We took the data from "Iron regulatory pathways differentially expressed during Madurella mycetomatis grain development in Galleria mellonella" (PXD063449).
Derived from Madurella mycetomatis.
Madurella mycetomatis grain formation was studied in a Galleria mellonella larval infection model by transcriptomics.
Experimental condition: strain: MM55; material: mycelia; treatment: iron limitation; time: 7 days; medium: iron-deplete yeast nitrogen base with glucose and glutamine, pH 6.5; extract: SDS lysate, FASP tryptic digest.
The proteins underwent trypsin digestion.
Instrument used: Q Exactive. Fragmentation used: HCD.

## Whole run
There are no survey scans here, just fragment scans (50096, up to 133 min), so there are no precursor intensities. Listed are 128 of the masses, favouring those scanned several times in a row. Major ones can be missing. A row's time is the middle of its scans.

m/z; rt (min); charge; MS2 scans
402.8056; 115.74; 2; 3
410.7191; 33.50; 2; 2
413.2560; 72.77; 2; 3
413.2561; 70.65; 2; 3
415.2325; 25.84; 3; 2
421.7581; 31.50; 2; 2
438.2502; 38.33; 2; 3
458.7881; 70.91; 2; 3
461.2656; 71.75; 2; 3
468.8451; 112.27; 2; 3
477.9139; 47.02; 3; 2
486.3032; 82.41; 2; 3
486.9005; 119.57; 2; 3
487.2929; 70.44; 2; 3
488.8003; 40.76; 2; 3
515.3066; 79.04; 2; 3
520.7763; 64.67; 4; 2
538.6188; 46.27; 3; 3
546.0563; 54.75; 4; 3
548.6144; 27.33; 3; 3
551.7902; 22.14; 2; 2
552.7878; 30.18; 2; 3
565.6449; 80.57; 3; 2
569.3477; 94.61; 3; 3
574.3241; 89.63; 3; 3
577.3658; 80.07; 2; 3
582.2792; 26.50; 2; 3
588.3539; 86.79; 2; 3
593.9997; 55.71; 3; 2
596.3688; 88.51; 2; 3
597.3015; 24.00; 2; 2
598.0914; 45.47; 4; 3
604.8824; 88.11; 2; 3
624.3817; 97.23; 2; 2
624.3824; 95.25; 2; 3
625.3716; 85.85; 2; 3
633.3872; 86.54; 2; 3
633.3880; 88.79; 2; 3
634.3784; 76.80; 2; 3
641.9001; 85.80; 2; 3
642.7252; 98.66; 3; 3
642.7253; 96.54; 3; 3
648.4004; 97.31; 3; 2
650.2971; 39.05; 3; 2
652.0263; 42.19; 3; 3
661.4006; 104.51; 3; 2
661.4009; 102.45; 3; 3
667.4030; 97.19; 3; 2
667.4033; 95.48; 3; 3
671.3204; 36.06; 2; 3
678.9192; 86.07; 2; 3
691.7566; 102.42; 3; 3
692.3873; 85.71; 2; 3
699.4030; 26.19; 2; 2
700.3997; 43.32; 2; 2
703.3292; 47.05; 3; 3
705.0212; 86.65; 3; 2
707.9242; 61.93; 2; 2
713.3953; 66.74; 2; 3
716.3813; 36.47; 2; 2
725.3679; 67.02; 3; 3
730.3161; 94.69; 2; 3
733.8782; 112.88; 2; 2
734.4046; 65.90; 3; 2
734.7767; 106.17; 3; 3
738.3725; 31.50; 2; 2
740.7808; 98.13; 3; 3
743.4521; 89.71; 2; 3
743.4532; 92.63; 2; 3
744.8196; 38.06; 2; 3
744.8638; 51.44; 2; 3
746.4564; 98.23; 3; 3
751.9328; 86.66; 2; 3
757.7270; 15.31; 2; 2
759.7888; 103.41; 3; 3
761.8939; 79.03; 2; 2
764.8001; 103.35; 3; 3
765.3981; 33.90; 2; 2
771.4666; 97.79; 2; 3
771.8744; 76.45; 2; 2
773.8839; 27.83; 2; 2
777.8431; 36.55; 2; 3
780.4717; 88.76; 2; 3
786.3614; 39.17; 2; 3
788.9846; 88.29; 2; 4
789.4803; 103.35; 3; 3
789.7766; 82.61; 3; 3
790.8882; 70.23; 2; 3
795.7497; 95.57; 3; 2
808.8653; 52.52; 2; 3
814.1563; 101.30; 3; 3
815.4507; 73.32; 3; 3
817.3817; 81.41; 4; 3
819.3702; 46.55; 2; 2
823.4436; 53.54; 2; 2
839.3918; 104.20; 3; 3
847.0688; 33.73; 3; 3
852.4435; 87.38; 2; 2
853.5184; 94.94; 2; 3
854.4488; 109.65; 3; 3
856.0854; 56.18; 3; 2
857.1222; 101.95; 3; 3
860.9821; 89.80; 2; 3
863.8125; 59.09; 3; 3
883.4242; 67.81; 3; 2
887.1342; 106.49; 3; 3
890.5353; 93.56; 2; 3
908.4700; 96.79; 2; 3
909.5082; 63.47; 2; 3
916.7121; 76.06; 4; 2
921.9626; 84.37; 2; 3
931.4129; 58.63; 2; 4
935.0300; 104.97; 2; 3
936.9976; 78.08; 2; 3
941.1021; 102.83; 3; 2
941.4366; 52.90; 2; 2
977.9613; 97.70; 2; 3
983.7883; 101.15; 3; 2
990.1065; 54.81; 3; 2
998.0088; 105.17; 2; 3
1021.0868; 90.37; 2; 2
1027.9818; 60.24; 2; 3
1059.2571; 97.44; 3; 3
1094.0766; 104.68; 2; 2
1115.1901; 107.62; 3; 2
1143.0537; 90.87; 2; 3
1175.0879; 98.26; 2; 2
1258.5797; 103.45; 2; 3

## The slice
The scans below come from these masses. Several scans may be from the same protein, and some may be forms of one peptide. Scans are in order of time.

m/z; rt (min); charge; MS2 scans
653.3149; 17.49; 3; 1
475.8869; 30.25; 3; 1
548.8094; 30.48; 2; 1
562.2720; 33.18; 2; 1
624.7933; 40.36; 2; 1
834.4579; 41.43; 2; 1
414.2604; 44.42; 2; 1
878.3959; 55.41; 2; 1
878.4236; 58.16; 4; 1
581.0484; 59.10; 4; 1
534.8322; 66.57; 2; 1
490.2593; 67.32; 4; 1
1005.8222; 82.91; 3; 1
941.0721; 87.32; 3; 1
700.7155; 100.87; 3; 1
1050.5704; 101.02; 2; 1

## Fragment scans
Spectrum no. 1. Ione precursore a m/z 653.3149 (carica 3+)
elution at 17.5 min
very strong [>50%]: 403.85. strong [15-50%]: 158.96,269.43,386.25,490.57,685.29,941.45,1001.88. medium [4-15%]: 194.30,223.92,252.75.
Assignment: LPPSHEEVQKQHDEER
Assignment confidence: 60%
Also possible: -
Source protein: Serine/threonine-protein phosphatase (MMYC01_209144, A0A175VQK7), if the peptide is right
Assigned peaks:
y5	685.29
y7	941.45

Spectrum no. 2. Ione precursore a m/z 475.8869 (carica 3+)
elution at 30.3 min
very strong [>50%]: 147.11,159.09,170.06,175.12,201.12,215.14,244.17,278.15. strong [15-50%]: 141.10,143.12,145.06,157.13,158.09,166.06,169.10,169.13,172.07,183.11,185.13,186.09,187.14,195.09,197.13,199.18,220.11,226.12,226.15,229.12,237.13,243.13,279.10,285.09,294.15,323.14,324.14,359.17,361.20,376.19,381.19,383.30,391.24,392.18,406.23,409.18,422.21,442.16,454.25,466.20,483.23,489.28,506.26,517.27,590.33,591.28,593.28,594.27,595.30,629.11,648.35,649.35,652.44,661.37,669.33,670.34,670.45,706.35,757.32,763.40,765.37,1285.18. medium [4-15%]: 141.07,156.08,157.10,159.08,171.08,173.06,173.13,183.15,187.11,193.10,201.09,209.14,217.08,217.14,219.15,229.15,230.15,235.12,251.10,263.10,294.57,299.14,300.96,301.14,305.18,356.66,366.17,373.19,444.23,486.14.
Assignment: GDVHGQYYDLMK
Assignment confidence: 99%
Also possible: -
Source protein: Serine/threonine-protein phosphatase (MMYC01_209144, A0A175VQK7)
Assigned peaks:
a2	145.06
y1	147.11
b2	173.06
y2	278.15
a4	381.19
y3	391.24
b4	409.18
b5	466.20
y4	506.26
b6	594.27
y5	669.33
b7	757.32

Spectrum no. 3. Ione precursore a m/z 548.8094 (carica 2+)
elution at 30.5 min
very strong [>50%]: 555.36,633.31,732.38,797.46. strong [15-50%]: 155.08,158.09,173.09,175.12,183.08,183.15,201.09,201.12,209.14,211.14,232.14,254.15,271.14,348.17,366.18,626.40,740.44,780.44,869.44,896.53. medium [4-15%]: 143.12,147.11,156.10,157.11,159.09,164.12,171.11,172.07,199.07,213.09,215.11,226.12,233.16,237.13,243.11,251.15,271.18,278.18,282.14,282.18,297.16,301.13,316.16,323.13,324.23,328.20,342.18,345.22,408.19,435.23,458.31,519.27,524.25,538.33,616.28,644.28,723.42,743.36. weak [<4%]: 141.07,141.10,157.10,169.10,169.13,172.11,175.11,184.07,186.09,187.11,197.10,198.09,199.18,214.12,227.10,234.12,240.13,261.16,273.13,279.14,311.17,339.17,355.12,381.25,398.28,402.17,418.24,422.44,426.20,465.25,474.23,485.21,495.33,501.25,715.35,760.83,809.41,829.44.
Assignment: EAVGNAPLIGR
Assignment confidence: 99%
Also possible: -
Source protein: Mitochondrial fission process protein 1 (MMYC01_204930, A0A175W0K8)
Assigned peaks:
int. AP-CO	141.10
int. AV-CO	143.12
int. VG	157.10
y1-H2O	157.11
y1-NH3	158.09
int. AP	169.10
int. AV	171.11
int. GN	172.07
a2	173.09
y1	175.12
b2-H2O	183.08
int. PL-CO	183.15
int. NA	186.09
b2	201.09
int. PL	211.14
y2-NH3	215.11
y2	232.14
int. GNA	243.11
int. VGN	271.14
y5 2+	278.18
b3-H2O	282.14
int. APL	282.18
int. PLI	324.23
y3-NH3	328.20
b4-H2O	339.17
int. AVGN	342.18
y3	345.22
int. PLIG	381.25
y4	458.31
b6-H2O	524.25
y5-NH3	538.33
y5	555.36
y6	626.40
y7-NH3	723.42
y7	740.44
y8-NH3	780.44
y8	797.46
y9	896.53
Apparently also in the isolation window: DIHVNWTGR, charge 2, m/z 549.28; its peaks: b3 366.18, b4 465.25, y4 519.27, y5 633.31, y6 732.38, y7 869.44

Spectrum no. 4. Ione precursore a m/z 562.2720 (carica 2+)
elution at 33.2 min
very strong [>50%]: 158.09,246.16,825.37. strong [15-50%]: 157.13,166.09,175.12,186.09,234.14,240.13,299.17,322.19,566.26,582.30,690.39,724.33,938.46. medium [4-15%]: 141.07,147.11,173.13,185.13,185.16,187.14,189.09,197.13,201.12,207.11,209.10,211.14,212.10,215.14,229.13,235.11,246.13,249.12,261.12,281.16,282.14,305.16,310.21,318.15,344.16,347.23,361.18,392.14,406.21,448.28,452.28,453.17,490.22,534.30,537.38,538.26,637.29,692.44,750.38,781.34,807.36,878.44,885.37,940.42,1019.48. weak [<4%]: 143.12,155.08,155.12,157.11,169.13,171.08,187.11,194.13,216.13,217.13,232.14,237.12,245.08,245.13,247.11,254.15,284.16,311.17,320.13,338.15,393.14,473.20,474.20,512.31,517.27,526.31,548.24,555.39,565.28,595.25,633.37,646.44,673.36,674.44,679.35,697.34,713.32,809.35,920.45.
Assignment: NAITSFEDAR
Assignment confidence: 99%
Also possible: -
Source protein: Serine/threonine-protein phosphatase (MMYC01_209144, A0A175VQK7)
Assigned peaks:
y1-H2O	157.11
int. AI-CO	157.13
a2	158.09
int. TS-H2O	171.08
y1	175.12
int. AI	185.13
b2	186.09
int. IT-CO	187.14
int. TS	189.09
int. IT-H2O	197.13
int. SF-CO	207.11
int. IT	215.14
y2-NH3	229.13
int. SF	235.11
int. ED	245.08
y2	246.16
b3-H2O	281.16
b3-NH3	282.14
b3	299.17
y3-NH3	344.16
y3	361.18
int. FED	392.14
y4-NH3	473.20
y4	490.22
y5	637.29
y6	724.33
y7-H2O	807.36
y7	825.37
y8-H2O	920.45
y8	938.46

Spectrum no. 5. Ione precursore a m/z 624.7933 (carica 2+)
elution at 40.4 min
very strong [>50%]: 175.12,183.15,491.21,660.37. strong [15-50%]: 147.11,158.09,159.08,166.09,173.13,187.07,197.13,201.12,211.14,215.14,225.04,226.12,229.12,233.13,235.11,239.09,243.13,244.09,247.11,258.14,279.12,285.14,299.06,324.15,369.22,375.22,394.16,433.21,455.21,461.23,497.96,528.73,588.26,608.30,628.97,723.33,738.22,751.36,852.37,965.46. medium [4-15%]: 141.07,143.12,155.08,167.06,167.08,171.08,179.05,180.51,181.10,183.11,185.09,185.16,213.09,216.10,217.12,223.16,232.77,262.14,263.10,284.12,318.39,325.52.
Assignment: ADPLEDFGQEK
Assignment confidence: 99%
Also possible: -
Source protein: Serine/threonine-protein phosphatase (MMYC01_209144, A0A175VQK7)
Assigned peaks:
y1	147.11
a2	159.08
b2	187.07
y2-H2O	258.14
b3	284.12
y4	461.23
y5	608.30
y6	723.33
y7	852.37
y8	965.46

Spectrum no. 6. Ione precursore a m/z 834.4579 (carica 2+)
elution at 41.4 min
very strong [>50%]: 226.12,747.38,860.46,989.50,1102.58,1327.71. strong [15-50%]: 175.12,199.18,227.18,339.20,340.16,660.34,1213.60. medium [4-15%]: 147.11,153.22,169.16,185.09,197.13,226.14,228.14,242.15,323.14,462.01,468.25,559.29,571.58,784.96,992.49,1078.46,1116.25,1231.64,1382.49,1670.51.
Assignment: ILNPQLELSTQQQR
Assignment confidence: 99%
Also possible: -
Source protein: Mitochondrial fission process protein 1 (MMYC01_204930, A0A175W0K8)
Assigned peaks:
y1	175.12
a2	199.18
int. PQ	226.12
b2	227.18
int. LN	228.14
int. QL	242.15
int. PQL	339.20
int. NPQ	340.16
int. PQLE	468.25
y4	559.29
y5	660.34
y6	747.38
y7	860.46
y8	989.50
y9	1102.58
y11	1327.71

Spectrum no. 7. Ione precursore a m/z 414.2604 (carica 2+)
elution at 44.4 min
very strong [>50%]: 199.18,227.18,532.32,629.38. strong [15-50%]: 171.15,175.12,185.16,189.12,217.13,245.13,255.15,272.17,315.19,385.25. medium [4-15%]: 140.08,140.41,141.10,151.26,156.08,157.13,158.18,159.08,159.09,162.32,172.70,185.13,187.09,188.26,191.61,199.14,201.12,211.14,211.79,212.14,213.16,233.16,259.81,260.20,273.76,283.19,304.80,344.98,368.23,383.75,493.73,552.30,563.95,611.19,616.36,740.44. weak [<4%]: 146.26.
Assignment: VVPFLPR
Assignment confidence: 98%
Also possible: -
Source protein: Mitochondrial fission process protein 1 (MMYC01_204930, A0A175W0K8)
Assigned peaks:
a2	171.15
y1	175.12
b2	199.14
int. LP	211.14
int. PF-CO	217.13
int. PF	245.13
y2-NH3	255.15
y2	272.17
y5 2+	315.19
y3-NH3	368.23
y3	385.25
y4	532.32
y5	629.38

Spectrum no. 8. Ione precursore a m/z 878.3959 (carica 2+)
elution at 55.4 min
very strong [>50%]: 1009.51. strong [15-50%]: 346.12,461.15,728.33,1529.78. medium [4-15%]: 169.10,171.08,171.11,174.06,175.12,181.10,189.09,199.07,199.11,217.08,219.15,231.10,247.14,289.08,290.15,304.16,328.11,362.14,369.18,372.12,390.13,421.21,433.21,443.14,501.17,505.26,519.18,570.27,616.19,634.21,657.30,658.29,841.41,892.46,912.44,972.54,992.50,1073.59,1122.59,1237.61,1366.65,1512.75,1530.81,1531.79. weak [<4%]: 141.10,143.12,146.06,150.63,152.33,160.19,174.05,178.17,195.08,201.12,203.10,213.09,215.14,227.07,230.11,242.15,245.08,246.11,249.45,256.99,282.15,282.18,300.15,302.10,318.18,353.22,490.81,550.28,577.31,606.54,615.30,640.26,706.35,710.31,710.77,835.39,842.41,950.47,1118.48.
Assignment: (ac)-MDTEDLPALASHEER
Assignment confidence: 99%
Also possible: -
Source protein: Serine/threonine-protein phosphatase (MMYC01_209144, A0A175VQK7)
Assigned peaks:
int. PA-CO	141.10
a1	146.06
int. PA	169.10
b1	174.06
y1	175.12
int. DT-CO	189.09
int. DT-H2O	199.07
int. TE-CO	203.10
int. TE-H2O	213.09
int. DT	217.08
int. ED-H2O	227.07
int. TE	231.10
int. ED	245.08
int. LPA	282.18
b2	289.08
y2	304.16
int. DTE-H2O	328.11
int. DTE	346.12
int. PALA	353.22
a3	362.14
b3-H2O	372.12
b3	390.13
y7 2+	421.21
y3	433.21
int. DTED	461.15
b4-H2O	501.17
y9 2+	505.26
b4	519.18
y4	570.27
b5-H2O	616.19
b5	634.21
y5-NH3	640.26
y5	657.30
y6-H2O	710.31
y6	728.33
y7	841.41
y8	912.44
y9-NH3	992.50
y9	1009.51
y10	1122.59
y11	1237.61
y12	1366.65

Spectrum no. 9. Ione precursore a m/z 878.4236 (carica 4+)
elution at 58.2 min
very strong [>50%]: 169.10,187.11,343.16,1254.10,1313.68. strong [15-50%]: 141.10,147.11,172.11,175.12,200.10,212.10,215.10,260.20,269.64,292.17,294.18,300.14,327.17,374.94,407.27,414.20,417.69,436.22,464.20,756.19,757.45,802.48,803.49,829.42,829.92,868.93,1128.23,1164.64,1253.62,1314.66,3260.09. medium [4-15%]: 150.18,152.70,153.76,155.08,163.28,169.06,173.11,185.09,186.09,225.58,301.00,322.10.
Assignment: DVQAPAMYKPSDEQFFEDESHQKPNIAFLK isolated at M+1
Assignment confidence: 90%
Also possible: -
Source protein: Serine/threonine-protein phosphatase (MMYC01_209144, A0A175VQK7)
Assigned peaks:
y1	147.11
a2	187.11
b2	215.10
y2	260.20
int. PAM	300.14
b3	343.16
y3	407.27
b4	414.20
y7	802.48

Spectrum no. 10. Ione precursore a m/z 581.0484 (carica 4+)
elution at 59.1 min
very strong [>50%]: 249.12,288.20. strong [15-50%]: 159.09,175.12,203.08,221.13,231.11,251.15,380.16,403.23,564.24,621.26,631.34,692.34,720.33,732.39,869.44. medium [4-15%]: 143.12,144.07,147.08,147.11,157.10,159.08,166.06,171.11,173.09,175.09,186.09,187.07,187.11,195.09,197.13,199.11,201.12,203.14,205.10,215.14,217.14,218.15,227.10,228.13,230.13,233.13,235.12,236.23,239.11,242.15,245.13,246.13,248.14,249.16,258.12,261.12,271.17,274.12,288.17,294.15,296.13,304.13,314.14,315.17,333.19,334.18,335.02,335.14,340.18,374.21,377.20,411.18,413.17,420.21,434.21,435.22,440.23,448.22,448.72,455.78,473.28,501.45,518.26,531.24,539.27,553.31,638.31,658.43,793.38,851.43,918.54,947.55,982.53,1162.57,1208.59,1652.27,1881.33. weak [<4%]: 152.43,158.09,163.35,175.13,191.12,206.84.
Assignment: QFLC(cam)IHGGLSPELHTLDDLR
Assignment confidence: 90%
Also possible: -
Source protein: Serine/threonine-protein phosphatase (MMYC01_209144, A0A175VQK7)
Assigned peaks:
y1-NH3	158.09
y1	175.12
int. GGL	228.13
a2	248.14
b2-H2O	258.12
y2-NH3	271.17
y2	288.20
int. SPE-H2O	296.13
int. SPE	314.14
int. GGLS	315.17
y3	403.23
y7 2+	435.22
b8-H2O 2+	448.22
b8-H2O 2+ isotope	448.72
y4	518.26
b4-H2O	531.24
y5	631.34
y6	732.39
y7-H2O	851.43
y7	869.44
y8	982.53

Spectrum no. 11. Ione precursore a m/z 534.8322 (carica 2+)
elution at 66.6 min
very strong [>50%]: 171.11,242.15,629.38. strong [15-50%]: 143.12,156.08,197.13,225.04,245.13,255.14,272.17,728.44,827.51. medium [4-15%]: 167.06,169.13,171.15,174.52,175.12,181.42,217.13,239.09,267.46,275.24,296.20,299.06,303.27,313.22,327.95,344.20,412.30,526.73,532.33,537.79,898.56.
Against scan 7, the neutral mass is about 241.14 Da heavier. Recurring here: scan 7's y1, y2, y4 and y5.
Assignment: GLAVVPFLPR
Assignment confidence: 99%
Also possible: -
Source protein: Mitochondrial fission process protein 1 (MMYC01_204930, A0A175W0K8)
Assigned peaks:
a2	143.12
int. VP-CO	169.13
b2	171.11
y1	175.12
int. VP	197.13
int. PF-CO	217.13
b3	242.15
int. PF	245.13
y2-NH3	255.14
y2	272.17
int. VVP	296.20
y4	532.33
y5	629.38
y6	728.44
y7	827.51
y8	898.56

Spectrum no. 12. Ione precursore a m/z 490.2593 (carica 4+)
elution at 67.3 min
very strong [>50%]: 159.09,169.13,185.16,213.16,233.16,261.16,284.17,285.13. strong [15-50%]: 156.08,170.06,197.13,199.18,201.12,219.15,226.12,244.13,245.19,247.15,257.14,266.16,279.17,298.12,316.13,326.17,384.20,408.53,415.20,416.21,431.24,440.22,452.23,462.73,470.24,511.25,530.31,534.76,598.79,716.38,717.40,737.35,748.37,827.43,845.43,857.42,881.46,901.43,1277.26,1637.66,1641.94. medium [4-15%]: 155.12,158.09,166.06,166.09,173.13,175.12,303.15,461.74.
Assignment: IFDKPVENAVEWVFHK
Assignment confidence: 90%
Also possible: -
Source protein: Mitochondrial fission process protein 1 (MMYC01_204930, A0A175W0K8)
Assigned peaks:
Imm-W	159.09
a2	233.16
b4-NH3 2+	244.13
b2	261.16
y2-H2O	266.16
y2	284.17
int. PVE	326.17
int. VFH	384.20
int. VEW	415.20
y3	431.24
int. PVENA	511.25
y4	530.31
y5	716.38
y6	845.43

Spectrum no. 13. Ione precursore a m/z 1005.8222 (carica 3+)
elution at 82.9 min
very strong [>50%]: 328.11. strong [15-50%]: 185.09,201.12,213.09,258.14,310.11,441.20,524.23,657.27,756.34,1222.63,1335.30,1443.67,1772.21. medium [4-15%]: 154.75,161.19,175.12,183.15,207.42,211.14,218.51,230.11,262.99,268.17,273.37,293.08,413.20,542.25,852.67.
Assignment: no confident match

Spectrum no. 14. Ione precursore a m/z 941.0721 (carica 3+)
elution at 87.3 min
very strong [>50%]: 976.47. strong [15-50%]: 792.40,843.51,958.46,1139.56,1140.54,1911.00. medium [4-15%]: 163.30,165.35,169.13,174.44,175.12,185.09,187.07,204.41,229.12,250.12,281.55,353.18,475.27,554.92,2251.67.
Assignment: SDNDENFFDELVEGYAPSSTESNVR
Assignment confidence: 60%
Also possible: -
Source protein: Mitochondrial fission process protein 1 (MMYC01_204930, A0A175W0K8), if the peptide is right
Assigned peaks:
y1	175.12
int. PS	185.09
int. EG	187.07
y6 2+	353.18
y4	475.27
y7	792.40
y9-H2O	958.46
y9	976.47

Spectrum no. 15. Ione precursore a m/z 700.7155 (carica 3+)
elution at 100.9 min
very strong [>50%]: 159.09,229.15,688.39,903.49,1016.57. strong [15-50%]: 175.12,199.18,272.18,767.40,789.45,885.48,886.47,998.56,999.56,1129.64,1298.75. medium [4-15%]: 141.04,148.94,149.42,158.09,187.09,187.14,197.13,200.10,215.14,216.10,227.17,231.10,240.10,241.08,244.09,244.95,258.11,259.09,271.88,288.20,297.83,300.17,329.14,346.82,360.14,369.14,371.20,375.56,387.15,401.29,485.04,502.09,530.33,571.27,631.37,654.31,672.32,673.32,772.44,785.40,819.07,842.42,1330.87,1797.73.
Assignment: LTEEQALWIINTGTELLR
Assignment confidence: 99%
Also possible: -
Source protein: Serine/threonine-protein phosphatase (MMYC01_209144, A0A175VQK7)
Assigned peaks:
y1-NH3	158.09
Imm-W	159.09
y1	175.12
a2	187.14
b2-H2O	197.13
int. II-CO	199.18
int. QA	200.10
b2	215.14
int. NT	216.10
int. II	227.17
int. TE	231.10
int. EQ-H2O	240.10
int. EE-H2O	241.08
int. EQ	258.11
int. EE	259.09
int. LW-CO	272.18
y2	288.20
int. LW	300.17
int. EQA	329.14
int. TEE	360.14
int. EEQ-H2O	369.14
int. ALW	371.20
int. EEQ	387.15
y3	401.29
y4	530.33
y5	631.37
b6-H2O	654.31
b6	672.32
y6	688.39
b7-H2O	767.40
y7-NH3	772.44
b7	785.40
y7	789.45
y8-H2O	885.48
y8-NH3	886.47
y8	903.49
y9-H2O	998.56
y9-NH3	999.56
y9	1016.57
y10	1129.64

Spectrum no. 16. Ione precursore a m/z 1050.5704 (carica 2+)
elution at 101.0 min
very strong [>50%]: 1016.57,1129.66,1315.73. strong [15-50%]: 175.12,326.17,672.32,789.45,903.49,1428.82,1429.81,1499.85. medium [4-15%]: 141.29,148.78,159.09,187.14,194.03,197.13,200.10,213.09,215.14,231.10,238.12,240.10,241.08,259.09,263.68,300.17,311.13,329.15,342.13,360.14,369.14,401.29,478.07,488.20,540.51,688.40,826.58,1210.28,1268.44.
The same neutral mass as scan 15, in a different charge state and at about the same time. Shared peaks include scan 15's b6, y1, y3, y6, y7, y8, y9 and y10.
Assignment: LTEEQALWIINTGTELLR
Assignment confidence: 99%
Also possible: -
Source protein: Serine/threonine-protein phosphatase (MMYC01_209144, A0A175VQK7)
Assigned peaks:
Imm-W	159.09
y1	175.12
a2	187.14
b2-H2O	197.13
int. QA	200.10
int. TE-H2O	213.09
b2	215.14
int. TE	231.10
int. EE-H2O	241.08
int. EE	259.09
int. LW	300.17
int. EQA-H2O	311.13
b3-H2O	326.17
int. EQA	329.15
int. TEE-H2O	342.13
int. TEE	360.14
y3	401.29
int. TEEQ	488.20
b6	672.32
y6	688.40
y7	789.45
y8	903.49
y9	1016.57
y10	1129.66
y11	1315.73
y12	1428.82
y13	1499.85

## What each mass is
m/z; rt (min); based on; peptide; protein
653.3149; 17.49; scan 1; LPPSHEEVQKQHDEER (uncertain); Serine/threonine-protein phosphatase (A0A175VQK7), if the peptide is right
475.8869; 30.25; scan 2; GDVHGQYYDLMK; Serine/threonine-protein phosphatase (A0A175VQK7)
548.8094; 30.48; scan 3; EAVGNAPLIGR; Mitochondrial fission process protein 1 (A0A175W0K8)
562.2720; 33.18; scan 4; NAITSFEDAR; Serine/threonine-protein phosphatase (A0A175VQK7)
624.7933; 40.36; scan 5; ADPLEDFGQEK; Serine/threonine-protein phosphatase (A0A175VQK7)
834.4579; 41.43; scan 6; ILNPQLELSTQQQR; Mitochondrial fission process protein 1 (A0A175W0K8)
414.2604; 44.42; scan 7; VVPFLPR; Mitochondrial fission process protein 1 (A0A175W0K8)
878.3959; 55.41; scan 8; (ac)-MDTEDLPALASHEER; Serine/threonine-protein phosphatase (A0A175VQK7)
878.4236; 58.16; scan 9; DVQAPAMYKPSDEQFFEDESHQKPNIAFLK isolated at M+1; Serine/threonine-protein phosphatase (A0A175VQK7)
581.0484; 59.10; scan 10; QFLC(cam)IHGGLSPELHTLDDLR; Serine/threonine-protein phosphatase (A0A175VQK7)
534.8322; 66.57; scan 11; GLAVVPFLPR; Mitochondrial fission process protein 1 (A0A175W0K8)
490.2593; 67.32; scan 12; IFDKPVENAVEWVFHK; Mitochondrial fission process protein 1 (A0A175W0K8)
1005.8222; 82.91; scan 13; unassigned; -
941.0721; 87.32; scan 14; SDNDENFFDELVEGYAPSSTESNVR (uncertain); Mitochondrial fission process protein 1 (A0A175W0K8), if the peptide is right
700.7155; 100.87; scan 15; LTEEQALWIINTGTELLR; Serine/threonine-protein phosphatase (A0A175VQK7)
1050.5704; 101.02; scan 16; LTEEQALWIINTGTELLR; Serine/threonine-protein phosphatase (A0A175VQK7)

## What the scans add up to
- Scans 2, 4, 5, 8, 9, 10, 15 and 16: 7 peptides of Serine/threonine-protein phosphatase (MMYC01_209144, A0A175VQK7). These scans cover residues 1-15, 58-87, 96-113, 129-140, 234-253, 273-283 and 503-512 of its 562 residues. Scan 1 may belong here too.
- Scans 3, 6, 7, 11 and 12: 5 peptides of Mitochondrial fission process protein 1 (MMYC01_204930, A0A175W0K8). These scans cover residues 153-166, 244-269 and 278-288 of its 301 residues. Scan 14 may belong here too.